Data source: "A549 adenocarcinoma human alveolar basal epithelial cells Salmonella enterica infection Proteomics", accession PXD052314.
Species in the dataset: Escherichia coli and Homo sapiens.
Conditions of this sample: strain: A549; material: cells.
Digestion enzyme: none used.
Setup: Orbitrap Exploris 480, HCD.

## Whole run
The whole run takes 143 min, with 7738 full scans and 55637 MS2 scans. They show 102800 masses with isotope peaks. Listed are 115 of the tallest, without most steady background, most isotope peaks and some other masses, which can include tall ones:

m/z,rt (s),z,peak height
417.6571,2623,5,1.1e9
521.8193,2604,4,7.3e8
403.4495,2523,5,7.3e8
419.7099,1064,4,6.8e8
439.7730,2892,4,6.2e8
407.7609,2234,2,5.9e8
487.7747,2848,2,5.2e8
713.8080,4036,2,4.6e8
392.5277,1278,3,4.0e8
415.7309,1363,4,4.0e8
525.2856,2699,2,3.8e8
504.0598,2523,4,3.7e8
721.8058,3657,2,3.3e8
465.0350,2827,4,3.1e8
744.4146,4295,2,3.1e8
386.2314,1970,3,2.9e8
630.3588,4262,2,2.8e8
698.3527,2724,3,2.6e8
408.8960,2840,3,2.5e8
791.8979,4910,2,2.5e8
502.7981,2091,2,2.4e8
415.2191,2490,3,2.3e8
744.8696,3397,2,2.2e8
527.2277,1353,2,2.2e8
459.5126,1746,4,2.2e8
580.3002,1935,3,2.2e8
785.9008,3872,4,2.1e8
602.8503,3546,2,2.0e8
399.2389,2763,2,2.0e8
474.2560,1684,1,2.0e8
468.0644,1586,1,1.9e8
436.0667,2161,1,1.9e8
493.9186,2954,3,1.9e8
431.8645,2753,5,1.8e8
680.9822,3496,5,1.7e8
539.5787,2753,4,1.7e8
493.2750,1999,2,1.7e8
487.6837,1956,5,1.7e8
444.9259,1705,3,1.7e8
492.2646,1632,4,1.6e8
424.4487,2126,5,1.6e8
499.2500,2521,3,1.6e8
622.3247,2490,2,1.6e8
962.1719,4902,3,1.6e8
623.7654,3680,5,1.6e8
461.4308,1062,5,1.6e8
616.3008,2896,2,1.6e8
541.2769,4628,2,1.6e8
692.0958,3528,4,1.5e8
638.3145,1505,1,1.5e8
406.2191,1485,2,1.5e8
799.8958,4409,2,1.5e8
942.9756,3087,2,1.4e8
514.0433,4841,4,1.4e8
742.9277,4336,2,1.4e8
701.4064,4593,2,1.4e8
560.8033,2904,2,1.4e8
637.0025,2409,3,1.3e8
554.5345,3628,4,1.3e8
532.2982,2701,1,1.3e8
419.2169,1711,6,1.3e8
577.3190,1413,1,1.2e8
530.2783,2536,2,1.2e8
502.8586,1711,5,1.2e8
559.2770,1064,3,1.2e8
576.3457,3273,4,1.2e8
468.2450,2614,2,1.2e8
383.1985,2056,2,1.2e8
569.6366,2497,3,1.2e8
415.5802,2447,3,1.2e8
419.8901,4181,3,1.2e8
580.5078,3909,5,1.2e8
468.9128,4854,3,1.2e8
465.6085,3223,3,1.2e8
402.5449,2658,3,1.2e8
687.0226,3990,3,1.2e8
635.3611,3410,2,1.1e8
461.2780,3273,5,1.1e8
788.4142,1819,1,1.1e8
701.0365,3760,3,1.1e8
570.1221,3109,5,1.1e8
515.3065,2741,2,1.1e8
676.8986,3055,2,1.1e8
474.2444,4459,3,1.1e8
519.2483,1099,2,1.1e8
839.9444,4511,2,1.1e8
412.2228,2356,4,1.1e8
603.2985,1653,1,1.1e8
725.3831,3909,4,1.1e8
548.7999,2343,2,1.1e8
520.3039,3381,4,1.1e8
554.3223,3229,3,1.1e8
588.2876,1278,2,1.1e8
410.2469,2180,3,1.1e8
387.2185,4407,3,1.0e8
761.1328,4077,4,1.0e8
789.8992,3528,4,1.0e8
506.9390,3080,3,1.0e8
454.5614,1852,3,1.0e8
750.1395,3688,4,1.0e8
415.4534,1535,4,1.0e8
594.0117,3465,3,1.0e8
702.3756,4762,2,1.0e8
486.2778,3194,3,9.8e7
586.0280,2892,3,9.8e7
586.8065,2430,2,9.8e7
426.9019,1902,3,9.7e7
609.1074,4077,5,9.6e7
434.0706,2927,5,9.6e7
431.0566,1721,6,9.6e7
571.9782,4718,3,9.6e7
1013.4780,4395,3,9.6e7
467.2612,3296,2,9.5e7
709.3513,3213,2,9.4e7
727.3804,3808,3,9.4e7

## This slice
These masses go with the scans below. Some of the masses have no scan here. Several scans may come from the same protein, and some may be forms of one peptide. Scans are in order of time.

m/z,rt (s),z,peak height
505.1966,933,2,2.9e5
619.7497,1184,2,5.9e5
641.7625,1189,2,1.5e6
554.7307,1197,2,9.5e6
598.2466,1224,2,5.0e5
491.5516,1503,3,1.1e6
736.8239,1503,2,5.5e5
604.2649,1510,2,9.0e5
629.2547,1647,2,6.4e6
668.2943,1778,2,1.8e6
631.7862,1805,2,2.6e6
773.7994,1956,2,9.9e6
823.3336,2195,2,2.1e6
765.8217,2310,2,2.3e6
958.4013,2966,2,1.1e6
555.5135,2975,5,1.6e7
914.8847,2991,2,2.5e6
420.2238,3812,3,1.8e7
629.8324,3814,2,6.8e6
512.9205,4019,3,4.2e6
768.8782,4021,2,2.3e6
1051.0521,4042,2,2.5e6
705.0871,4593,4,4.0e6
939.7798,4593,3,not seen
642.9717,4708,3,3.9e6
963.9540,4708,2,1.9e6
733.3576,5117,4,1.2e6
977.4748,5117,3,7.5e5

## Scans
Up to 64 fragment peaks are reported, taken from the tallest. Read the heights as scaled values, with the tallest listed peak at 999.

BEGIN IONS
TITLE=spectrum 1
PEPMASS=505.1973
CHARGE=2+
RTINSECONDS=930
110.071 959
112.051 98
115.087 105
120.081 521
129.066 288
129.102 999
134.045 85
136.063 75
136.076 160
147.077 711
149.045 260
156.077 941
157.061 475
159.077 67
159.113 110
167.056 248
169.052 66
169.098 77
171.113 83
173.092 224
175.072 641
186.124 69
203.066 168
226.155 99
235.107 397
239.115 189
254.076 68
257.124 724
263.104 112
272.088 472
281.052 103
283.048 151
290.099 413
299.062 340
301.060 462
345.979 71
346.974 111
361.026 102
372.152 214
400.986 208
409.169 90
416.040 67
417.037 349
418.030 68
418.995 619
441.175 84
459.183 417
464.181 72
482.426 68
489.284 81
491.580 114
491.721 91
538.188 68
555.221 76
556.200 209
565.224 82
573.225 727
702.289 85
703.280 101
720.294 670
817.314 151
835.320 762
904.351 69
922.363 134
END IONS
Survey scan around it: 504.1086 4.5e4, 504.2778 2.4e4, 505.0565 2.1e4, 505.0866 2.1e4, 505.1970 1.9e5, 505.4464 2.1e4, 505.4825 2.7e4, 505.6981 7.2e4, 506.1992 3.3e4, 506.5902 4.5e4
Putative peptide: SSDFNSDTH
Conf.: 99%
Close rivals: nothing close
Protein: Glyceraldehyde-3-phosphate dehydrogenase (GAPDH, P04406)
Marked peaks:
H immonium	110.071
y1+	156.077
y7+	835.320
y5+	573.225
y2+	257.124
a2+	147.077
y6+	720.294
b2+	175.072
F immonium	120.081
b2-H2O+	157.061
b3-H2O+	272.088
y4+	459.183
b3+	290.099
internal DF-CO	235.107
y3+	372.152
y5-NH3+	556.200
y2-H2O+	239.115
internal SD	203.066
y7-H2O+	817.314
internal DF	263.104
y6-H2O+	702.289
y4-H2O+	441.175
y5-H2O+	555.221
internal SDFN	464.181
y8-H2O+	904.351

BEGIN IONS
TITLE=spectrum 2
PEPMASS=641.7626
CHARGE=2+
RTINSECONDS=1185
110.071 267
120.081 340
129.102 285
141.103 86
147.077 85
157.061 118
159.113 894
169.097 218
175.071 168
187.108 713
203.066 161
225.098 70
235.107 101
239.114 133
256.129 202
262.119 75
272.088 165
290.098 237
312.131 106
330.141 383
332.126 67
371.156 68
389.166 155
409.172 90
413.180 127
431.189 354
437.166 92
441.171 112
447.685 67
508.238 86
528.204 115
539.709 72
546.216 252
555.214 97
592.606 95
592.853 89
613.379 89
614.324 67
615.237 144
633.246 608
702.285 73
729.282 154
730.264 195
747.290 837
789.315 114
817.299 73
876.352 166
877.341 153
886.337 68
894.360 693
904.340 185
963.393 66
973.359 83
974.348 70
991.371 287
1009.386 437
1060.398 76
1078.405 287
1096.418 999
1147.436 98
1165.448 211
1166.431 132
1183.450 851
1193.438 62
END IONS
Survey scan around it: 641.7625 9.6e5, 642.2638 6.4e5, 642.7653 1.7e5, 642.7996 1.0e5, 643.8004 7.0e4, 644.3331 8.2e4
Putative peptide: VSSDFNSDTHSS
Conf.: 99%
Close rivals: nothing close
Protein: Glyceraldehyde-3-phosphate dehydrogenase (GAPDH, P04406)
Marked peaks:
y10+	1096.418
a2+	159.113
y11+	1183.450
y7+	747.290
b2+	187.108
y8+	894.360
y6+	633.246
y9+	1009.386
y3+	330.141
y4+	431.189
F immonium	120.081
y9-H2O+	991.371
y10-H2O+	1078.405
H immonium	110.071
y5+	546.216
internal SSD	290.098
b2-H2O+	169.097
y11-H2O+	1165.448
b3-H2O+	256.129
y7-NH3+	730.264
y2-H2O+	175.071
y8-H2O+	876.352
internal SSD-H2O	272.088
internal SD	203.066
b4+	389.166
y7-H2O+	729.282
y8-NH3+	877.341
y6-H2O+	615.237
internal TH	239.114
y11-NH3+	1166.431
y4-H2O+	413.180
y5-H2O+	528.204
internal SDTH	441.171
y3-H2O+	312.131
internal SSDF	437.166
internal FN	262.119
y10-H2O++	539.709
internal HS	225.098
b4-H2O+	371.156
y8++	447.685

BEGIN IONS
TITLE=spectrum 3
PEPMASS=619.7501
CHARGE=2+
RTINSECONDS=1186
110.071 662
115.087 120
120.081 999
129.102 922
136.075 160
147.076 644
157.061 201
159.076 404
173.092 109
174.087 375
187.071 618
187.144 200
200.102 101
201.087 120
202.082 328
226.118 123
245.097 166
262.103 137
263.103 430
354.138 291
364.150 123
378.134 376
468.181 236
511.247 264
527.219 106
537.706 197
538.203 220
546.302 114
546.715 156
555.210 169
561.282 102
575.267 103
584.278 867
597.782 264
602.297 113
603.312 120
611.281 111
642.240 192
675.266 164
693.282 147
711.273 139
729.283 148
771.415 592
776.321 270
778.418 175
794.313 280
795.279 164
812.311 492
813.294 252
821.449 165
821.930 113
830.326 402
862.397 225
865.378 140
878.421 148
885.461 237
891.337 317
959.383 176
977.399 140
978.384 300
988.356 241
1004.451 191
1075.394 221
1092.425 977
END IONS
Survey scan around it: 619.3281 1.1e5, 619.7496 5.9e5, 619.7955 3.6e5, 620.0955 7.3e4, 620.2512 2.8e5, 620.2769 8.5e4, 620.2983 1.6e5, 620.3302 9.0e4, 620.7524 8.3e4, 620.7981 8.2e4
Putative peptide: NSDTHSSTFDAG
Conf.: 98%
Close rivals: nothing close
Protein: Glyceraldehyde-3-phosphate dehydrogenase (GAPDH, P04406)
Marked peaks:
F immonium	120.081
b10+	1092.425
H immonium	110.071
y2+	147.076
b8-H2O+	812.311
b8+	830.326
a2+	174.087
b2+	202.082
internal DTH	354.138
b8-NH3+	813.294
b10-NH3+	1075.394
b10-NH3++	538.203
b10-H2O++	537.706
b6+	642.240
b9-H2O+	959.383
b5+	555.210
b10++	546.715
b7+	729.283
b9+	977.399
b7-H2O+	711.273
y3+	262.103
internal TFD	364.150
a5+	527.219

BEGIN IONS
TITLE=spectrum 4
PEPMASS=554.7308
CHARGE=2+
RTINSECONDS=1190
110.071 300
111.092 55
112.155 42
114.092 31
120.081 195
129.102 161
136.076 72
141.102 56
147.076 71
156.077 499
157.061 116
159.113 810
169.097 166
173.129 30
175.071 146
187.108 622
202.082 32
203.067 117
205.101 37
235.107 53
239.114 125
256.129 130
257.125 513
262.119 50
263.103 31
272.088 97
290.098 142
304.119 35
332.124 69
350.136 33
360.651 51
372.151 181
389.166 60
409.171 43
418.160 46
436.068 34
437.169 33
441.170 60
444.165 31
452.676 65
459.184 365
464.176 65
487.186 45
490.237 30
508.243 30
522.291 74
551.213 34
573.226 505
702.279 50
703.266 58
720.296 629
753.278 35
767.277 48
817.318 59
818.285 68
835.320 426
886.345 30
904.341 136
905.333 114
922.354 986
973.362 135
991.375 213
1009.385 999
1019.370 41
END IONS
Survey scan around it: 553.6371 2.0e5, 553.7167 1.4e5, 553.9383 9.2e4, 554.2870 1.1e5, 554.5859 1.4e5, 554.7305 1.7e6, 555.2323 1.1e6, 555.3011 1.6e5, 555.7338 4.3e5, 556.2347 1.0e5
Compared with scan 1, this peptide measures about 99.07 Da heavier. Shared peaks include scan 1's y1+, y2+, y3+, y4+, y5+, y6+ and y7+. Shifted by that mass: that scan's b3+ to 389.166 (b4+ here).
Putative peptide: VSSDFNSDTH
Conf.: 99%
Close rivals: nothing close
Protein: Glyceraldehyde-3-phosphate dehydrogenase (GAPDH, P04406)
Marked peaks:
y9+	1009.385
y8+	922.354
a2+	159.113
y6+	720.296
b2+	187.108
y2+	257.125
y5+	573.226
y1+	156.077
y7+	835.320
y4+	459.184
H immonium	110.071
y9-H2O+	991.375
F immonium	120.081
y3+	372.151
b2-H2O+	169.097
internal SS	175.071
internal SSD	290.098
y8-H2O+	904.341
b3-H2O+	256.129
y2-H2O+	239.114
internal SD	203.067
internal SS-H2O	157.061
y8-NH3+	905.333
internal SSD-H2O	272.088
internal SS-CO	147.076
internal SDF-H2O	332.124
y8-H2O++	452.676
internal SDFN	464.176
b4+	389.166
y4-H2O+	441.170
y7-H2O+	817.318
y6-NH3+	703.266
internal DF-CO	235.107
y6++	360.651
internal FN	262.119
y6-H2O+	702.279
y7++	418.160
internal SSDF	437.169
internal SDF	350.136
internal NS	202.082
internal DF	263.103

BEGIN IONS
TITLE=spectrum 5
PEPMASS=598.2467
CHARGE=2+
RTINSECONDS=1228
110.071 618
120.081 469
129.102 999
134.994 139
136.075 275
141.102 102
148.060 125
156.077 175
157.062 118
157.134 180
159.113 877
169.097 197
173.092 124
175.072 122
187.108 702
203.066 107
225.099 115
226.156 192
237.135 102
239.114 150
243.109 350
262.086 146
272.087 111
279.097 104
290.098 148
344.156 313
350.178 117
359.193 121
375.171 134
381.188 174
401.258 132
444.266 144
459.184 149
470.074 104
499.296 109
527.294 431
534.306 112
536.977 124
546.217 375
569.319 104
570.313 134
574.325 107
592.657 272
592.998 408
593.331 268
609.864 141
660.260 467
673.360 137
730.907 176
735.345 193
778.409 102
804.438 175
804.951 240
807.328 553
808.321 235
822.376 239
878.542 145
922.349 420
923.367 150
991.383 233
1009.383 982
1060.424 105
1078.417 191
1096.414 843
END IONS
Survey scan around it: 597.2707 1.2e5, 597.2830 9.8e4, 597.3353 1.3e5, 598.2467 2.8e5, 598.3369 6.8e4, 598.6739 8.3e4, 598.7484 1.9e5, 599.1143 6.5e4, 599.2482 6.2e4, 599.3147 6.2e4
Relative to scan 2, the neutral mass is about 87.03 Da lighter. The peaks in common include scan 2's b2+. Moved by the same mass: scan 2's y3+ to 243.109 (y2+ here), y4+ to 344.156 (y3+ here), y5+ to 459.184 (y4+ here), y6+ to 546.217 (y5+ here), y7+ to 660.260 (y6+ here).
Putative peptide: VSSDFNSDTHS
Conf.: 99%
Close rivals: nothing close
Protein: Glyceraldehyde-3-phosphate dehydrogenase (GAPDH, P04406)
Marked peaks:
y9+	1009.383
a2+	159.113
y10+	1096.414
b2+	187.108
H immonium	110.071
y7+	807.328
F immonium	120.081
y6+	660.260
y8+	922.349
y5+	546.217
y2+	243.109
y3+	344.156
y9-H2O+	991.383
b2-H2O+	169.097
y10-H2O+	1078.417
internal TH	239.114
y4+	459.184
internal SSD	290.098
internal SS	175.072
internal SS-H2O	157.062
y2-H2O+	225.099
internal SSD-H2O	272.087
internal SD	203.066

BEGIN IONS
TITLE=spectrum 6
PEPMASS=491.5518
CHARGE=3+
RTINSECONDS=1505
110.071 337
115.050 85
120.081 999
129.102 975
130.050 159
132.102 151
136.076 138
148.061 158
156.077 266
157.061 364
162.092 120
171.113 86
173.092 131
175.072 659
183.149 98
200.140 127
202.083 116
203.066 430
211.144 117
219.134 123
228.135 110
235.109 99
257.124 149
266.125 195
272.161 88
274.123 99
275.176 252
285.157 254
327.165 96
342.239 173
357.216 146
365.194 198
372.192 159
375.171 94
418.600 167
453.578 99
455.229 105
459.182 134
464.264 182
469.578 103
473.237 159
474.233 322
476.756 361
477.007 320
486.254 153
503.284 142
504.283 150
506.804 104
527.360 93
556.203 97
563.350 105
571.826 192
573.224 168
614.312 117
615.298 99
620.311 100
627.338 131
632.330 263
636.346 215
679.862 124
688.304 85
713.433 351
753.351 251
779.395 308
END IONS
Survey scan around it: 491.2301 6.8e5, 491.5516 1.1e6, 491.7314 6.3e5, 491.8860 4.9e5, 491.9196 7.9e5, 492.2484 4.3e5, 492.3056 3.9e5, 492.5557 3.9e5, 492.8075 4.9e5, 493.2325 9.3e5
Compared with scan 4, the neutral mass is about 364.19 Da heavier. The peaks in common include that scan's y1+, y2+, y4+ and y5+. Moved by the same mass: scan 4's b4+ to 753.351 (b7+ here).
Putative peptide: HQVVSSDFNSDTH
Conf.: 99%
Close rivals: nothing close
Protein: Glyceraldehyde-3-phosphate dehydrogenase (GAPDH, P04406)
Marked peaks:
F immonium	120.081
H immonium	110.071
y1+	156.077
b7+	753.351
b3+	365.194
b2+	266.125
b4+	464.264
y5+	573.224
y2+	257.124
y4+	459.182
b6-H2O+	620.311
y5-NH3+	556.203

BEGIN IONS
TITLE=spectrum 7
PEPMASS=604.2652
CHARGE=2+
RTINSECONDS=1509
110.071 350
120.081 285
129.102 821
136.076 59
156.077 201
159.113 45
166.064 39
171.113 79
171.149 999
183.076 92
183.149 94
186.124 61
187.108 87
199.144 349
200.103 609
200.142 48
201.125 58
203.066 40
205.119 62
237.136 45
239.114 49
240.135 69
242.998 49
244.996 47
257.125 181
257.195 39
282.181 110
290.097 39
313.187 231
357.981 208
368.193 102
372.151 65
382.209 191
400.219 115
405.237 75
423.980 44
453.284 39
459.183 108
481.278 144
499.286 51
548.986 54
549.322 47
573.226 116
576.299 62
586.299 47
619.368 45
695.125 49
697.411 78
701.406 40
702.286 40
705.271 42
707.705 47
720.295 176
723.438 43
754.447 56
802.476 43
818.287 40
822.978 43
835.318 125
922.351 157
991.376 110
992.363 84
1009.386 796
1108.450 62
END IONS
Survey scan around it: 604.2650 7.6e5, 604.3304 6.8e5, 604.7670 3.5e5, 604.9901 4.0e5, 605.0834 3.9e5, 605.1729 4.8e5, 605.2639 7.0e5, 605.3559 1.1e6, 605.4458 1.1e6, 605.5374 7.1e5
Relative to scan 4, this peptide measures about 99.07 Da heavier. Recurring here: that scan's y2+, y3+, y4+, y5+, y6+, y7+, y8+ and y9+.
Putative peptide: VVSSDFNSDTH
Conf.: 99%
Close rivals: nothing close
Protein: Glyceraldehyde-3-phosphate dehydrogenase (GAPDH, P04406)
Marked peaks:
a2+	171.149
y9+	1009.386
H immonium	110.071
b2+	199.144
F immonium	120.081
y1+	156.077
y2+	257.125
y6+	720.295
y8+	922.351
y7+	835.318
y5+	573.226
y9-H2O+	991.376
y4+	459.183
internal VS	187.108
y9-NH3+	992.363
y3+	372.151
y10+	1108.450
y2-H2O+	239.114
internal VS-CO	159.113
y7-NH3+	818.287
internal SD	203.066
y6-H2O+	702.286
internal SSD	290.097

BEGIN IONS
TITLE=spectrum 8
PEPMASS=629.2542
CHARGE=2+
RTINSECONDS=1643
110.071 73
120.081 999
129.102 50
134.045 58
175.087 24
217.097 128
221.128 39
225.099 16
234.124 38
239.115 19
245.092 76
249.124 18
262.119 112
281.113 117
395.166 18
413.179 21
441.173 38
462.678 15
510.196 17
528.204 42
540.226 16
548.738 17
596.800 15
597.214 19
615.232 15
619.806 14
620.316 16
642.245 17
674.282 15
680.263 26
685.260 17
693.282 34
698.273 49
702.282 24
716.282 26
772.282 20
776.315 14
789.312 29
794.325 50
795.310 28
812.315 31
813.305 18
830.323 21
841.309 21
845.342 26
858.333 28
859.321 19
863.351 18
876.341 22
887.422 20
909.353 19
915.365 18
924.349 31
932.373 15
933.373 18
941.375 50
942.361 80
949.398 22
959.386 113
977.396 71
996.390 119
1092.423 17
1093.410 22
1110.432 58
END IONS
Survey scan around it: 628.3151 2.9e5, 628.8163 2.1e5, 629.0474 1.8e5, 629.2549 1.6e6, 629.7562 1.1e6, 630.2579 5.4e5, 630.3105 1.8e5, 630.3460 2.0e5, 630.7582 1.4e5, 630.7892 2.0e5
Putative peptide: FNSDTHSSTFD
Conf.: 99%
Close rivals: nothing close
Protein: Glyceraldehyde-3-phosphate dehydrogenase (GAPDH, P04406)
Marked peaks:
F immonium	120.081
y9+	996.390
y2+	281.113
b9-H2O+	959.386
b2+	262.119
b2-NH3+	245.092
H immonium	110.071
b9+	977.396
y1+	134.045
y10+	1110.432
y7+	794.325
internal TF-CO	221.128
internal SDTH	441.173
a2+	234.124
y6+	693.282
b7+	789.312
b8-H2O+	858.333
b6+	702.282
y10-NH3+	1093.410
a9+	949.398
b8+	876.341
internal THSS	413.179
b7-NH3+	772.282
y8+	909.353
internal TH	239.115
b8-NH3+	859.321
b7++	395.166
internal TF	249.124
y10-H2O+	1092.423
b6-NH3+	685.260
internal HS	225.099
y7-H2O+	776.315

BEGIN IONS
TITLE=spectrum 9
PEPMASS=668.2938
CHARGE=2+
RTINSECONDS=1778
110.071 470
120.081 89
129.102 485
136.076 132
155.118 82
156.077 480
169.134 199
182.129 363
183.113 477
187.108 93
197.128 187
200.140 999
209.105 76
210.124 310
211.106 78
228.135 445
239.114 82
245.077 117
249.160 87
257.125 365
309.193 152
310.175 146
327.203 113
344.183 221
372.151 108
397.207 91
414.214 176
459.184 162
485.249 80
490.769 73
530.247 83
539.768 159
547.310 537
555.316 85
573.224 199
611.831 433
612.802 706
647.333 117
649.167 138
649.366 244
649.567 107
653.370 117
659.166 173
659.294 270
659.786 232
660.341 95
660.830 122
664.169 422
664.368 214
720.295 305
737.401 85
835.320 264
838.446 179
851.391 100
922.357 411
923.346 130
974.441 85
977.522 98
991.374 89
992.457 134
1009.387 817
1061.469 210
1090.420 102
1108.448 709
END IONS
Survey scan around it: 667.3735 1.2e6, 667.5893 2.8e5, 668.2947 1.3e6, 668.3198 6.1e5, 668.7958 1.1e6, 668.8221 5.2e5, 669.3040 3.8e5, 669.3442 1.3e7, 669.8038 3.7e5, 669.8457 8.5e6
Compared with scan 7, the neutral mass is about 128.06 Da heavier. Shared peaks include that scan's y3+, y4+, y5+, y6+, y7+, y8+, y9+ and y10+. Shifted by that mass: scan 7's b2+ to 327.203 (b3+ here).
Putative peptide: QVVSSDFNSDTH
Conf.: 99%
Close rivals: nothing close
Protein: Glyceraldehyde-3-phosphate dehydrogenase (GAPDH, P04406)
Marked peaks:
a2+	200.140
y9+	1009.387
y10+	1108.448
y1+	156.077
H immonium	110.071
b2+	228.135
y8+	922.357
y2+	257.125
b2-H2O+	210.124
y6+	720.295
prec-H2O++	659.294
y7+	835.320
prec-NH3++	659.786
y5+	573.224
y4+	459.184
b3-H2O+	309.193
b3-NH3+	310.175
b3+	327.203
y3+	372.151
internal VS	187.108
b4-NH3+	397.207
F immonium	120.081
y9-H2O+	991.374
y2-H2O+	239.114
b2-NH3+	211.106

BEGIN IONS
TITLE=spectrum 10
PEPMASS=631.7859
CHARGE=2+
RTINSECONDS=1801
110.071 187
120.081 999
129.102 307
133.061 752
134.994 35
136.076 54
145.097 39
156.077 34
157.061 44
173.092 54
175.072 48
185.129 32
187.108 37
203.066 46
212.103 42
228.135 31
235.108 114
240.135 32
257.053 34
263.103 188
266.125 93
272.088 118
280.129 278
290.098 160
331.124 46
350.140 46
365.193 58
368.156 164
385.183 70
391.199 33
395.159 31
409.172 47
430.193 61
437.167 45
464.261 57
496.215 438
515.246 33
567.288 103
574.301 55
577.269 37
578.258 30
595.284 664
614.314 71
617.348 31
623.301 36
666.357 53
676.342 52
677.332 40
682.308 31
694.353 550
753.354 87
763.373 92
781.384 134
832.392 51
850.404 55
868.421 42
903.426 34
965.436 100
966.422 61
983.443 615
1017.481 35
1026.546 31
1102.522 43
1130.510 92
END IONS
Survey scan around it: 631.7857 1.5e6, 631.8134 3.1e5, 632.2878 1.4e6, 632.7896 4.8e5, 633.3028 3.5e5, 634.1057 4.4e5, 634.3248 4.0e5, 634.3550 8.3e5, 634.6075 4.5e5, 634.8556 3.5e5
Putative peptide: TEHQVVSSDFN
Conf.: 99%
Close rivals: nothing close
Protein: Glyceraldehyde-3-phosphate dehydrogenase (GAPDH, P04406)
Marked peaks:
F immonium	120.081
y1+	133.061
b5+	595.284
b9+	983.443
b6+	694.353
b4+	496.215
y2+	280.129
y2-NH3+	263.103
H immonium	110.071
b3+	368.156
internal SSD	290.098
b7+	781.384
internal SSD-H2O	272.088
a5+	567.288
b9-H2O+	965.436
internal HQ	266.125
b10+	1130.510
b7-H2O+	763.373
b9-NH3+	966.422
internal HQV	365.193
internal HQVV	464.261
b8-H2O+	850.404
a6+	666.357
b6-H2O+	676.342
internal SS	175.072
internal SD	203.066
internal SSDF	437.167
internal SS-H2O	157.061
a10+	1102.522
b8+	868.421
b6-NH3+	677.332
b5-H2O+	577.269
internal VS	187.108
b7++	391.199
internal QV	228.135
y3+	395.159
b5-NH3+	578.258

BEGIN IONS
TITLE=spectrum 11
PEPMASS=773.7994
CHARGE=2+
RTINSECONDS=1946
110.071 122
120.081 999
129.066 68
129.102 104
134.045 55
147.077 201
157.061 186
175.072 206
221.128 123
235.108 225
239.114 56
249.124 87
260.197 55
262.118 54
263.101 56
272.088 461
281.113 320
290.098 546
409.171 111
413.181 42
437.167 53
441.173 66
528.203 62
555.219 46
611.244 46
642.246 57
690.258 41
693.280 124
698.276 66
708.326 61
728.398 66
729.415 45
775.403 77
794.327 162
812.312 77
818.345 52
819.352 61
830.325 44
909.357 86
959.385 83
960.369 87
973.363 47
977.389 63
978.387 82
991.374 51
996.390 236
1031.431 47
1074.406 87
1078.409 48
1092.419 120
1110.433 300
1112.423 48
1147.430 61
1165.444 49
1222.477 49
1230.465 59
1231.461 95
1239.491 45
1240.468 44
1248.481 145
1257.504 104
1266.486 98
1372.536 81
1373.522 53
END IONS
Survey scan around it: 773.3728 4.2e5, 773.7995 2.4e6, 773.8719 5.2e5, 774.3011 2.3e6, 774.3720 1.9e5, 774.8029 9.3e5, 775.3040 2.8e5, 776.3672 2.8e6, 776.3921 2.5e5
Relative to scan 8, this peptide measures about 289.09 Da heavier. Recurring here: that scan's y1+, y2+, y6+, y7+, y8+, y9+ and y10+. Shifted by that mass: scan 8's b6+ to 991.374 (b9+ here), b7+ to 1078.409 (b10+ here), b8+ to 1165.444 (b11+ here), b9+ to 1266.486 (b12+ here).
Putative peptide: SSDFNSDTHSSTFD
Conf.: 99%
Close rivals: nothing close
Protein: Glyceraldehyde-3-phosphate dehydrogenase (GAPDH, P04406)
Marked peaks:
F immonium	120.081
b3+	290.098
b3-H2O+	272.088
y2+	281.113
y10+	1110.433
y9+	996.390
b2+	175.072
a2+	147.077
b2-H2O+	157.061
y7+	794.327
b12-H2O+	1248.481
y6+	693.280
internal TF-CO	221.128
H immonium	110.071
y10-H2O+	1092.419
a4+	409.171
y11+	1257.504
b12+	1266.486
internal TF	249.124
y8+	909.357
y9-H2O+	978.387
y12+	1372.536
internal SDTH	441.173
b13-H2O++	698.276
b11-H2O+	1147.430
y2-H2O+	263.101
internal TH	239.114
y1+	134.045
internal FN	262.118
b4+	437.167
b9+	991.374
b11+	1165.444
b10+	1078.409
b9-H2O+	973.363
y11-H2O+	1239.491
y11-NH3+	1240.468
internal THSS	413.181

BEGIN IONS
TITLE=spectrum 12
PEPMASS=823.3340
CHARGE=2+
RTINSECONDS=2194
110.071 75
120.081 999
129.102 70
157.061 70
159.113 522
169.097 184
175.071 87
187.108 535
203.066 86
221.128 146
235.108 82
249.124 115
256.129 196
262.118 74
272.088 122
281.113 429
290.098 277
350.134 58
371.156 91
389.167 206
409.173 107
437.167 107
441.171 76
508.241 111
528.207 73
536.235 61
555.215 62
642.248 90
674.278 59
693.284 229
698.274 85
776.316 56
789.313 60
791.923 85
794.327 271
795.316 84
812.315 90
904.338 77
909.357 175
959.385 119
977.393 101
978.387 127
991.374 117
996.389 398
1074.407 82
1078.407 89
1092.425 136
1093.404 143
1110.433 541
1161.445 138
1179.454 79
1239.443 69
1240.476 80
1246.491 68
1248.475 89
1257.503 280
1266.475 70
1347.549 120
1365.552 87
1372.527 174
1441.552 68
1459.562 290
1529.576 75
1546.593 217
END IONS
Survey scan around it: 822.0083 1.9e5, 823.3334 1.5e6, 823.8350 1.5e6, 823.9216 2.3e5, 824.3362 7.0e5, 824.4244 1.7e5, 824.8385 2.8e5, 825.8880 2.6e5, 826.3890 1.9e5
Against scan 11, this peptide measures about 99.07 Da heavier. Shared peaks include that scan's y2+, y6+, y7+, y8+, y9+, y10+, y11+ and y12+. Shifted by that mass: that scan's b3+ to 389.167 (b4+ here), b4+ to 536.235 (b5+ here), b12+ to 1365.552 (b13+ here).
Putative peptide: VSSDFNSDTHSSTFD
Conf.: 99%
Close rivals: nothing close
Protein: Glyceraldehyde-3-phosphate dehydrogenase (GAPDH, P04406)
Marked peaks:
F immonium	120.081
y10+	1110.433
b2+	187.108
a2+	159.113
y2+	281.113
y9+	996.389
y13+	1459.562
y11+	1257.503
internal SSD	290.098
y7+	794.327
y6+	693.284
y14+	1546.593
b4+	389.167
b3-H2O+	256.129
b2-H2O+	169.097
y8+	909.357
y12+	1372.527
internal TF-CO	221.128
y10-NH3+	1093.404
y10-H2O+	1092.425
y9-H2O+	978.387
internal SSD-H2O	272.088
b13-H2O+	1347.549
internal TF	249.124
a5+	508.241
internal SSDF	437.167
b4-H2O+	371.156
b13+	1365.552
internal SS	175.071
internal SD	203.066
y11-NH3+	1240.476
internal SDTH	441.171
H immonium	110.071
y14-NH3+	1529.576
internal FN	262.118
internal SS-H2O	157.061
y13-H2O+	1441.552
b12-H2O+	1246.491
b5+	536.235
b13-H2O++	674.278
internal SDF	350.134
y7-H2O+	776.316

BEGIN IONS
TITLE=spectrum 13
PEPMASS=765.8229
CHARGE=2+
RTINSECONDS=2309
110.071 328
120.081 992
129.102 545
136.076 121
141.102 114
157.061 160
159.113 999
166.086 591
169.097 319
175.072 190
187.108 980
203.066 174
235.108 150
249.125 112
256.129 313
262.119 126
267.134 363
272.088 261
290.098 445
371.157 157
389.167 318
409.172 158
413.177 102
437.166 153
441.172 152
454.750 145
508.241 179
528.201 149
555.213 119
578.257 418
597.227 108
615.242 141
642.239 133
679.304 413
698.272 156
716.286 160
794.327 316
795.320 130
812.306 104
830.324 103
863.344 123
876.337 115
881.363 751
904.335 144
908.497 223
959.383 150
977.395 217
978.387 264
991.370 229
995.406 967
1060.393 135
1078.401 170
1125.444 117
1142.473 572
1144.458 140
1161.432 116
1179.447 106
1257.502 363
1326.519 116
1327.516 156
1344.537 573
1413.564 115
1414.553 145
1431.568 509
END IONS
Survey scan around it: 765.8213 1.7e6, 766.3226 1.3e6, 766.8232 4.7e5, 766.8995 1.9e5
Compared with scan 12, this peptide measures about 115.02 Da lighter. Recurring here: that scan's b2+ and b4+. Moved by the same mass: scan 12's y2+ to 166.086 (y1+ here), y6+ to 578.257 (y5+ here), y7+ to 679.304 (y6+ here), y8+ to 794.327 (y7+ here), y9+ to 881.363 (y8+ here).
Putative peptide: VSSDFNSDTHSSTF
Conf.: 99%
Close rivals: nothing close
Protein: Glyceraldehyde-3-phosphate dehydrogenase (GAPDH, P04406)
Marked peaks:
a2+	159.113
F immonium	120.081
b2+	187.108
y9+	995.406
y8+	881.363
y1+	166.086
y12+	1344.537
y10+	1142.473
y13+	1431.568
internal SSD	290.098
y5+	578.257
y6+	679.304
y2+	267.134
y11+	1257.502
H immonium	110.071
b2-H2O+	169.097
b4+	389.167
y7+	794.327
b3-H2O+	256.129
y9-NH3+	978.387
internal SSD-H2O	272.088
y9-H2O+	977.395
internal SS	175.072
internal SD	203.066
internal SS-H2O	157.061
y13++	716.286
b4-H2O+	371.157
y12-NH3+	1327.516
internal SSDF	437.166
internal SDTH	441.172
internal FN	262.119
y10-NH3+	1125.444
y12-H2O+	1326.519
y13-H2O+	1413.564
y2-H2O+	249.125
internal THSS	413.177

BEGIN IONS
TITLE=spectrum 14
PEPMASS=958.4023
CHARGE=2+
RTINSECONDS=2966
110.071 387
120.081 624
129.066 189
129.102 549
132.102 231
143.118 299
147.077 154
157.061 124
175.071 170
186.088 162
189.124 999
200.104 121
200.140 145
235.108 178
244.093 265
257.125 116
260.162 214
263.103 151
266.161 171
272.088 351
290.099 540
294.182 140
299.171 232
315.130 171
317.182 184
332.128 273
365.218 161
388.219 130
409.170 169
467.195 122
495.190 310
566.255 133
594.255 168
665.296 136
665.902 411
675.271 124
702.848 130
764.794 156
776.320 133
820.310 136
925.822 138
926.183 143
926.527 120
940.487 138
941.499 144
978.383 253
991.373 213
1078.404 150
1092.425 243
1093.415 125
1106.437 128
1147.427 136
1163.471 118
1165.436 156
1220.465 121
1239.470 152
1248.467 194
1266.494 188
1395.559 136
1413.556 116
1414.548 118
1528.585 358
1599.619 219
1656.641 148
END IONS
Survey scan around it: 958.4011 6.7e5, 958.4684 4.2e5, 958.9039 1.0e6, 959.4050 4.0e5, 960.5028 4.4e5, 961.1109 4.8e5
Against scan 11, the neutral mass is about 369.21 Da heavier. The peaks in common include that scan's b2+, b3+, b9+, b10+, b11+ and b12+.
Putative peptide: SSDFNSDTHSSTFDAGAGI
Conf.: 99%
Close rivals: nothing close
Protein: Glyceraldehyde-3-phosphate dehydrogenase (GAPDH, P04406)
Marked peaks:
y2+	189.124
F immonium	120.081
b3+	290.099
H immonium	110.071
b14+	1528.585
b3-H2O+	272.088
internal DAG	244.093
y4-H2O+	299.171
y1+	132.102
b15+	1599.619
y3+	260.162
b9+	991.373
b12-H2O+	1248.467
internal AG	129.066
b12+	1266.494
y4+	317.182
internal DF-CO	235.108
internal DAGA	315.130
b2+	175.071
internal GAG	186.088
b14++	764.794
b11+	1165.436
a2+	147.077
internal DF	263.103
b10+	1078.404
b16+	1656.641
b11-H2O+	1147.427
b16-NH3++	820.310
y5+	388.219
b2-H2O+	157.061
internal AGA	200.104
b13+ isotope	1414.548
internal AGAG	257.125
b13+	1413.556

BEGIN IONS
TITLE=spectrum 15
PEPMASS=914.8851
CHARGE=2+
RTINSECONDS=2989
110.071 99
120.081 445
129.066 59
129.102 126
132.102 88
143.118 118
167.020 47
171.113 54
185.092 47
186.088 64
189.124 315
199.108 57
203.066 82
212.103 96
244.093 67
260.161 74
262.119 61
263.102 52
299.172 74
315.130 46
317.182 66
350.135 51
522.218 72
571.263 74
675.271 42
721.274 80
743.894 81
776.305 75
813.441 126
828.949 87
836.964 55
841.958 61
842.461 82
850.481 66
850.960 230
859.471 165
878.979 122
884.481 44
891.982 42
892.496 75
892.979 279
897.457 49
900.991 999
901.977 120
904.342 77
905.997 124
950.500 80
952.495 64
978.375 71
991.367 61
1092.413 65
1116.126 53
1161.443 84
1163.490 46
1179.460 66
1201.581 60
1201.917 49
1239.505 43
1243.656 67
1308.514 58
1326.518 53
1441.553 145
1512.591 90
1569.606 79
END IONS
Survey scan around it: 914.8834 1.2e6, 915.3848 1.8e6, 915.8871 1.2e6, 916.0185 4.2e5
Against scan 14, this peptide measures about 87.03 Da lighter. The peaks in common include that scan's y1+, y2+, y3+ and y4+. Moved by the same mass: that scan's b3+ to 203.066 (b2+ here), b9+ to 904.342 (b8+ here), b10+ to 991.367 (b9+ here), b12+ to 1179.460 (b11+ here), b13+ to 1326.518 (b12+ here).
Putative peptide: SDFNSDTHSSTFDAGAGI
Conf.: 99%
Close rivals: nothing close
Protein: Glyceraldehyde-3-phosphate dehydrogenase (GAPDH, P04406)
Marked peaks:
F immonium	120.081
y2+	189.124
b13+	1441.553
H immonium	110.071
b14+	1512.591
y1+	132.102
b11-H2O+	1161.443
b2+	203.066
b13++	721.274
b15+	1569.606
b8+	904.342
b15-H2O++	776.305
y4-H2O+	299.172
y3+	260.161
internal DAG	244.093
b11+	1179.460
y4+	317.182
internal GAG	186.088
b9+	991.367
b12-H2O+	1308.514
y2-H2O+	171.113
b12+	1326.518
b3+	350.135
internal DAGA	315.130

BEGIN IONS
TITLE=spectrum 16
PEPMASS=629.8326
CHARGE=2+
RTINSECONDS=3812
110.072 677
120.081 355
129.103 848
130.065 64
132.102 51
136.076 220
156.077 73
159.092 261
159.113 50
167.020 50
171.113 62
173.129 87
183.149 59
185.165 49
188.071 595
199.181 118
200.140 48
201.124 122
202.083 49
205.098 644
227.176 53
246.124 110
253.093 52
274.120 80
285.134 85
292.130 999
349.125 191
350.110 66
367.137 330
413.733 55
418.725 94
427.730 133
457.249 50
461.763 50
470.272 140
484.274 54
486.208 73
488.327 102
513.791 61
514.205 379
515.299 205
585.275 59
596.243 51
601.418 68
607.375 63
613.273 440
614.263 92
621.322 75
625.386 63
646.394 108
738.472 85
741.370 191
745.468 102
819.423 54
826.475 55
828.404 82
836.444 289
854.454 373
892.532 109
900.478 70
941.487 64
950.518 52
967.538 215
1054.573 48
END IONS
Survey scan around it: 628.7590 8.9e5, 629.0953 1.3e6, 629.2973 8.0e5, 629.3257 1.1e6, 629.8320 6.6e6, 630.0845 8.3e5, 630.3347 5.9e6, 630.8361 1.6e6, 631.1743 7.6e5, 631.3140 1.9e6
Putative peptide: NDHFVKLISW
Conf.: 99%
Close rivals: nothing close
Protein: Glyceraldehyde-3-phosphate dehydrogenase (GAPDH, P04406)
Marked peaks:
y2+	292.130
H immonium	110.072
y1+	205.098
b5+	613.273
b4+	514.205
b7+	854.454
F immonium	120.081
b3+	367.137
b7-H2O+	836.444
W immonium	159.092
b8+	967.538
y8++	515.299
b6+	741.370
b3-H2O+	349.125
b7++	427.730
internal IS	201.124
internal LI-CO	199.181
y7+	892.532
y5+	646.394
y6+	745.468
internal FVKL	488.327
b7-H2O++	418.725
internal IS-CO	173.129
internal HF	285.134
y2-H2O+	274.120
prec-NH3++	621.322
a4+	486.208
b3-NH3+	350.110
a5+	585.275
b8++	484.274
internal LI	227.176
internal DH	253.093
b8-NH3+	950.518
b5-NH3+	596.243
a2+	202.083
b9+	1054.573

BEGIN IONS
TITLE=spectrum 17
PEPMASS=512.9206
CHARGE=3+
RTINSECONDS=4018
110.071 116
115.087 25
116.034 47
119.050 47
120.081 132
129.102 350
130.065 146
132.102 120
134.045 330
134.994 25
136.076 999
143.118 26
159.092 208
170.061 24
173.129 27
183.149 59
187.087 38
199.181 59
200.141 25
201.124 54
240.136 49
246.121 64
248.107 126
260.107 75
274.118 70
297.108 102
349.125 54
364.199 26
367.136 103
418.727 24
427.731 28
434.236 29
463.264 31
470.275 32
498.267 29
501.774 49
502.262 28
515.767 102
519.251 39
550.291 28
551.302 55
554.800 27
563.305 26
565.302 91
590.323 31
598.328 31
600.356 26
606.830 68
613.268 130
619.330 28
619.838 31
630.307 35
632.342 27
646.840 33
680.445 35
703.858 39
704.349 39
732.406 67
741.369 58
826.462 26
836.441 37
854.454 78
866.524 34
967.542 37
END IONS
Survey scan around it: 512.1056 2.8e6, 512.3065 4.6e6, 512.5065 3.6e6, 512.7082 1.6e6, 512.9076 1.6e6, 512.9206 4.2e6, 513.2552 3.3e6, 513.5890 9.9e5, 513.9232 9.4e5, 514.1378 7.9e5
Relative to scan 16, this peptide measures about 278.09 Da heavier. Shared peaks include that scan's b3+, b5+, b6+, b7+, b7++ and b8+.
Putative peptide: NDHFVKLISWYD
Conf.: 99%
Close rivals: nothing close
Protein: Glyceraldehyde-3-phosphate dehydrogenase (GAPDH, P04406)
Marked peaks:
Y immonium	136.076
y1+	134.045
W immonium	159.092
F immonium	120.081
b5+	613.268
H immonium	110.071
b3+	367.136
y2+	297.108
b7+	854.454
internal SW	274.118
b6+	741.369
b3-H2O+	349.125
internal IS	201.124
y1-H2O+	116.034
b8+	967.542
b7-H2O+	836.441
b7++	427.731
internal IS-CO	173.129
a7+	826.462
b7-H2O++	418.727

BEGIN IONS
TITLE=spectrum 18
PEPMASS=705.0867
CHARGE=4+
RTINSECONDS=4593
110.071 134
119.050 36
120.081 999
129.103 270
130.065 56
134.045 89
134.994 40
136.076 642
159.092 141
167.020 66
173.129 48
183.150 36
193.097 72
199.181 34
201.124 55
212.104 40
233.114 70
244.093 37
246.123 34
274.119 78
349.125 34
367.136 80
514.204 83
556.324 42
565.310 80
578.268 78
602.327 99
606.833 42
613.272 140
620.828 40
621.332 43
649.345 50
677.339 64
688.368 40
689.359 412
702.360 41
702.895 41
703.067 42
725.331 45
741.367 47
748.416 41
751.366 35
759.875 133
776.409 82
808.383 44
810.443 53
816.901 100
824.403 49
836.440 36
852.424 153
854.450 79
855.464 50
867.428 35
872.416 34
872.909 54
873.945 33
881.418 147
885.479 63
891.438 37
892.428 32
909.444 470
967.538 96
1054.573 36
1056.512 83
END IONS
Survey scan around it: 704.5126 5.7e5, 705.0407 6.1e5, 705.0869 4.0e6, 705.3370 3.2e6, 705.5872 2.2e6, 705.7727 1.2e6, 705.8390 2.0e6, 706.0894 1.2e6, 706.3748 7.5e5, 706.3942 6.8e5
Relative to scan 17, the neutral mass is about 1280.58 Da heavier. Recurring here: scan 17's b3+, b5+, b6+, b7+, b8+ and y1+.
Putative peptide: NDHFVKLISWYDNEFGYSNRVVD
Conf.: 99%
Close rivals: nothing close
Protein: Glyceraldehyde-3-phosphate dehydrogenase (GAPDH, P04406)
Marked peaks:
F immonium	120.081
Y immonium	136.076
y8+	909.444
y6+	689.359
y7+	852.424
b14++	881.418
W immonium	159.092
b5+	613.272
H immonium	110.071
b12++	759.875
b13++	816.901
y5+	602.327
b8+	967.538
y1+	134.045
y9+	1056.512
b4+	514.204
b3+	367.136
b7+	854.450
internal SW	274.119
y2+	233.114
internal IS	201.124
b14-NH3++	872.909
internal IS-CO	173.129
b6+	741.367
b13-NH3++	808.383
b10++ isotope	621.332
b11++	702.360
b10++	620.828
y8-H2O+	891.438
internal NE	244.093
b9+	1054.573
b7-H2O+	836.440
b12-NH3++	751.366
b3-H2O+	349.125
b14-H2O++	872.416
internal SW-CO	246.123

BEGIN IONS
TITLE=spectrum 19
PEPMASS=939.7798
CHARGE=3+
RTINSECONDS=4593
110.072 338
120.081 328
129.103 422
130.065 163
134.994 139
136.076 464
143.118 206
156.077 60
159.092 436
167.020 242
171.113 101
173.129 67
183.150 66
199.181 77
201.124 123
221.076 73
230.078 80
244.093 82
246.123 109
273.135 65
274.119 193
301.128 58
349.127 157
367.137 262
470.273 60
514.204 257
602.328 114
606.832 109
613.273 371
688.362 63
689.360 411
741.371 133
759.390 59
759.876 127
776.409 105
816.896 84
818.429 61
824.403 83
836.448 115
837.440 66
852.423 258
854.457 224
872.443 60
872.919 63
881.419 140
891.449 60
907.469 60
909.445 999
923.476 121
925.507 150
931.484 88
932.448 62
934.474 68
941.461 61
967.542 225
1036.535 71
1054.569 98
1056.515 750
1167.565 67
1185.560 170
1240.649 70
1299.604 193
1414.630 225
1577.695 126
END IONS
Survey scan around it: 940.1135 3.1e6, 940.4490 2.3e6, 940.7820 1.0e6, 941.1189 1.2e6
Same neutral mass as scan 18, in a different charge state and at about the same time. Recurring here: scan 18's b12++, b13++, b14++, y5+, y6+, y7+, y8+ and y9+.
Putative peptide: NDHFVKLISWYDNEFGYSNRVVD
Conf.: 99%
Close rivals: nothing close
Protein: Glyceraldehyde-3-phosphate dehydrogenase (GAPDH, P04406)
Marked peaks:
y8+	909.445
y9+	1056.515
Y immonium	136.076
W immonium	159.092
y6+	689.360
b5+	613.273
H immonium	110.072
F immonium	120.081
b3+	367.137
y7+	852.423
b4+	514.204
b8+	967.542
y12+	1414.630
b7+	854.457
internal SW	274.119
y11+	1299.604
y10+	1185.560
b3-H2O+	349.127
b14++	881.419
b6+	741.371
b12++	759.876
y13+	1577.695
internal IS	201.124
b7-H2O+	836.448
y5+	602.328
internal SW-CO	246.123
b9+	1054.569
b13++	816.896
internal NE	244.093
b2+	230.078
b10+	1240.649
internal IS-CO	173.129
y4-H2O+	470.273

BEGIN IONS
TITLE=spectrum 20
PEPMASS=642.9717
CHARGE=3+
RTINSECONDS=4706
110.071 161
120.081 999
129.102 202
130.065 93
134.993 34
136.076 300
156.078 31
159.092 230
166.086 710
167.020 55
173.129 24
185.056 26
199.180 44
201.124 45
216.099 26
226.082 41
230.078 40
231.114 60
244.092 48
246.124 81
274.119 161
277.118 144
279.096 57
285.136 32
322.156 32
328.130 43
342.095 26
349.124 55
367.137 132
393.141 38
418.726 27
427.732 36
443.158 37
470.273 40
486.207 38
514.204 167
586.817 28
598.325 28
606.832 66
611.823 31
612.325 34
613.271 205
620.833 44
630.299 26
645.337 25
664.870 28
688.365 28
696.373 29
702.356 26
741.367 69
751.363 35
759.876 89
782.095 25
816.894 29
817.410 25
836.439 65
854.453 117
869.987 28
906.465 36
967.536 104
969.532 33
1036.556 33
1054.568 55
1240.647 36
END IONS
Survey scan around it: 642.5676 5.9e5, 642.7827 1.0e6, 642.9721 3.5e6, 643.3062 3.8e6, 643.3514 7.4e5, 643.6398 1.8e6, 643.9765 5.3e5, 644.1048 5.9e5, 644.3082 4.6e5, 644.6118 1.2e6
Relative to scan 17, the neutral mass is about 390.15 Da heavier. Shared peaks include that scan's b3+, b5+, b6+, b7+, b7++ and b8+.
Putative peptide: NDHFVKLISWYDNEF
Conf.: 99%
Close rivals: nothing close
Protein: Glyceraldehyde-3-phosphate dehydrogenase (GAPDH, P04406)
Marked peaks:
F immonium	120.081
y1+	166.086
Y immonium	136.076
W immonium	159.092
b5+	613.271
b4+	514.204
H immonium	110.071
internal SW	274.119
y2-H2O+	277.118
b3+	367.137
b7+	854.453
b8+	967.536
b12++	759.876
internal SW-CO	246.124
b6+	741.367
b7-H2O+	836.439
internal YD	279.096
b9+	1054.568
b3-H2O+	349.124
internal NE	244.092
internal IS	201.124
b10++	620.833
internal NE-H2O	226.082
b2+	230.078
internal YDN	393.141
a4+	486.207
b10+	1240.647
b7++	427.732
b12-NH3++	751.363
b10-H2O++ isotope	612.325
b9-H2O+	1036.556
internal HF	285.136
b10-H2O++	611.823
b13++	816.894
b7-H2O++	418.726
b11++	702.356
internal NE-CO	216.099
internal IS-CO	173.129

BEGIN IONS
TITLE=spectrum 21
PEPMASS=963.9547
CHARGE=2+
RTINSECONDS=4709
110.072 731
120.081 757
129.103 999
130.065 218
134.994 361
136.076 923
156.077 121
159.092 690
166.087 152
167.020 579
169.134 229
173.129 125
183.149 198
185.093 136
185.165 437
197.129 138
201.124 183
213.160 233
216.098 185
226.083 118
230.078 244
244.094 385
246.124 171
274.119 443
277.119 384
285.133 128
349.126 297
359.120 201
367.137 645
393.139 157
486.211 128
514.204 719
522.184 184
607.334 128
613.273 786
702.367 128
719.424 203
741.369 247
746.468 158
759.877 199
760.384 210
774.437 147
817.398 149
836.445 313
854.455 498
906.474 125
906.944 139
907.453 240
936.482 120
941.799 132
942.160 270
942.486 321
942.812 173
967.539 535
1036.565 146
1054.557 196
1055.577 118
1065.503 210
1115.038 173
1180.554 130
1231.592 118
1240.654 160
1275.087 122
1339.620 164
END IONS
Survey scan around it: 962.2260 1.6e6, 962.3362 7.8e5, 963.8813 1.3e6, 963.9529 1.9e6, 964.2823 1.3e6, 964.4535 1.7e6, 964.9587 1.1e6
The same neutral mass as scan 20, in a different charge state and at about the same time. The peaks in common include scan 20's b6+, b7+, b8+, b9+, b10+, b11++, b12++ and y1+.
Putative peptide: NDHFVKLISWYDNEF
Conf.: 99%
Close rivals: nothing close
Protein: Glyceraldehyde-3-phosphate dehydrogenase (GAPDH, P04406)
Marked peaks:
Y immonium	136.076
b5+	613.273
F immonium	120.081
H immonium	110.072
b4+	514.204
W immonium	159.092
b3+	367.137
b8+	967.539
b7+	854.455
internal SW	274.119
internal NE	244.094
y2-H2O+	277.119
b7-H2O+	836.445
b3-H2O+	349.126
b6+	741.369
b2+	230.078
y14++ isotope	907.453
b12++ isotope	760.384
internal DNE	359.120
b12++	759.877
b9+	1054.557
internal NE-CO	216.098
internal YDNE	522.184
internal IS	201.124
internal SW-CO	246.124
b10+	1240.654
internal YDN	393.139
y1+	166.087
b9-H2O+	1036.565
y14++	906.944
a4+	486.211
b11++	702.367
internal HF	285.133
internal IS-CO	173.129
internal NE-H2O	226.083

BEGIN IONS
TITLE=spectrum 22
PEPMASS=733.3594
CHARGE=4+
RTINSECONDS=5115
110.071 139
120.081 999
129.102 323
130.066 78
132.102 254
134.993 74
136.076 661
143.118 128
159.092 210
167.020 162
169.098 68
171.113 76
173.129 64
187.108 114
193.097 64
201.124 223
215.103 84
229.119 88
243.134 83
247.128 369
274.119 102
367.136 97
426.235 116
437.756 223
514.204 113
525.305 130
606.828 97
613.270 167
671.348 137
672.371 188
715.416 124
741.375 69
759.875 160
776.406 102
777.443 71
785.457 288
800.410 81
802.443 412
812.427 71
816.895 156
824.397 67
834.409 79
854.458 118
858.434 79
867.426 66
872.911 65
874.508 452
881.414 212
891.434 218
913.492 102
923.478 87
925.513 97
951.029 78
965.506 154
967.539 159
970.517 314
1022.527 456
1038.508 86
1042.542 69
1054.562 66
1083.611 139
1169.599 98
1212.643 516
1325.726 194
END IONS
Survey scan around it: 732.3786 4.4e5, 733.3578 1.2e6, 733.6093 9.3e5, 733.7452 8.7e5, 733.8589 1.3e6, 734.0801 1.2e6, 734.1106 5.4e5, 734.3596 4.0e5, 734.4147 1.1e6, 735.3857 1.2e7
Compared with scan 18, this peptide measures about 113.09 Da heavier. Recurring here: that scan's b5+, b6+, b7+, b8+, b9+, b12++, b13++ and b14++. Shifted by that mass: scan 18's y1+ to 247.128 (y2+ here), y5+ to 715.416 (y6+ here), y6+ to 802.443 (y7+ here), y7+ to 965.506 (y8+ here), y8+ to 1022.527 (y9+ here).
Putative peptide: NDHFVKLISWYDNEFGYSNRVVDL
Conf.: 99%
Close rivals: nothing close
Protein: Glyceraldehyde-3-phosphate dehydrogenase (GAPDH, P04406)
Marked peaks:
F immonium	120.081
Y immonium	136.076
y9+	1022.527
y7+	802.443
y2+	247.128
y1+	132.102
internal IS	201.124
b14++	881.414
W immonium	159.092
b5+	613.270
b12++	759.875
b8+	967.539
b13++	816.895
y8+	965.506
H immonium	110.071
y6+	715.416
b7+	854.458
internal VD-CO	187.108
b4+	514.204
internal SW	274.119
y10+	1169.599
b3+	367.136
y2-H2O+	229.119
internal VD	215.103
b6+	741.375
b9+	1054.562
b14-NH3++	872.911
internal IS-CO	173.129

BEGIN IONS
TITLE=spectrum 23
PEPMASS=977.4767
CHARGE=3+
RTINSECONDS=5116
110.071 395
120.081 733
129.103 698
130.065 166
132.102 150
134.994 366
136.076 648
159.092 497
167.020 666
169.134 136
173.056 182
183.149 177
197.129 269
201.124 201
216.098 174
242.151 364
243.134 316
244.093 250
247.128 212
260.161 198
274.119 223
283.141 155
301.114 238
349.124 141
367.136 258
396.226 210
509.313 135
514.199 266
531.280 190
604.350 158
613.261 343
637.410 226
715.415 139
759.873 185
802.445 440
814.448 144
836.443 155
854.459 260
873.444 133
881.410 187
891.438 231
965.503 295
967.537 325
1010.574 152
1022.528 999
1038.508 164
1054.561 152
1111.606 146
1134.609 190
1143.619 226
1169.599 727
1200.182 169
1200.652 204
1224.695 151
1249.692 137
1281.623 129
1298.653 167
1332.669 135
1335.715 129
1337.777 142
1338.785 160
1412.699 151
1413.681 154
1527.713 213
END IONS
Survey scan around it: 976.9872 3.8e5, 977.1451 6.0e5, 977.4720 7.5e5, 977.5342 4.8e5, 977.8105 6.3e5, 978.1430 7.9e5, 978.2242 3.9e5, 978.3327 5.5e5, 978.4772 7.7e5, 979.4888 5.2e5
The same neutral mass as scan 22, at another charge and at about the same time. Recurring here: that scan's b14++, y1+, y2+, y6+, y7+, y8+, y9+ and y10+.
Putative peptide: NDHFVKLISWYDNEFGYSNRVVDL
Conf.: 99%
Close rivals: nothing close
Protein: Glyceraldehyde-3-phosphate dehydrogenase (GAPDH, P04406)
Marked peaks:
y9+	1022.528
F immonium	120.081
y10+	1169.599
Y immonium	136.076
W immonium	159.092
y7+	802.445
H immonium	110.071
b5+	613.261
b8+	967.537
y8+	965.503
b4+	514.199
b7+	854.459
b3+	367.136
internal NE	244.093
internal SW	274.119
y13+	1527.713
y2+	247.128
internal IS	201.124
b14++	881.410
b12++	759.873
internal NE-CO	216.098
y11+	1298.653
b7-H2O+	836.443
b9+	1054.561
y12+	1412.699
y1+	132.102
b3-H2O+	349.124
y6+	715.415
y11-NH3+	1281.623

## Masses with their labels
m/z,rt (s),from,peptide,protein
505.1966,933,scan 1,SSDFNSDTH,GAPDH
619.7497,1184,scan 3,NSDTHSSTFDAG,GAPDH
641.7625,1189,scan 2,VSSDFNSDTHSS,GAPDH
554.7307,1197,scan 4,VSSDFNSDTH,GAPDH
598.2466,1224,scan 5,VSSDFNSDTHS,GAPDH
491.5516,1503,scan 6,HQVVSSDFNSDTH,GAPDH
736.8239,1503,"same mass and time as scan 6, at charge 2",HQVVSSDFNSDTH,GAPDH
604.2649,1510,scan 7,VVSSDFNSDTH,GAPDH
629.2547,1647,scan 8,FNSDTHSSTFD,GAPDH
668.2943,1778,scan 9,QVVSSDFNSDTH,GAPDH
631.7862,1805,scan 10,TEHQVVSSDFN,GAPDH
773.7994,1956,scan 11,SSDFNSDTHSSTFD,GAPDH
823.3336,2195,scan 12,VSSDFNSDTHSSTFD,GAPDH
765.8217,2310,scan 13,VSSDFNSDTHSSTF,GAPDH
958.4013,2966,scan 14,SSDFNSDTHSSTFDAGAGI,GAPDH
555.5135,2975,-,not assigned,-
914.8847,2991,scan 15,SDFNSDTHSSTFDAGAGI,GAPDH
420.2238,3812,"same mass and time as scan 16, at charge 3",NDHFVKLISW,GAPDH
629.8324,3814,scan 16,NDHFVKLISW,GAPDH
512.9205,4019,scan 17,NDHFVKLISWYD,GAPDH
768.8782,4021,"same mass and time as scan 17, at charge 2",NDHFVKLISWYD,GAPDH
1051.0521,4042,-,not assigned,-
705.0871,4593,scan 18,NDHFVKLISWYDNEFGYSNRVVD,GAPDH
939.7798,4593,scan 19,NDHFVKLISWYDNEFGYSNRVVD,GAPDH
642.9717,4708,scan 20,NDHFVKLISWYDNEF,GAPDH
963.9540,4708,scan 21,NDHFVKLISWYDNEF,GAPDH
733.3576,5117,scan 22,NDHFVKLISWYDNEFGYSNRVVDL,GAPDH
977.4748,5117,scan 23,NDHFVKLISWYDNEFGYSNRVVDL,GAPDH

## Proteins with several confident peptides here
- Scans 1, 2, 3, 4, 5, 6, 7, 8, 9, 10, 11, 12, 13, 14, 15, 16, 17, 18, 19, 20, 21, 22 and 23: 20 peptides of Glyceraldehyde-3-phosphate dehydrogenase (GAPDH, P04406). These scans cover residues 277-301 and 304-327 of its 335 residues.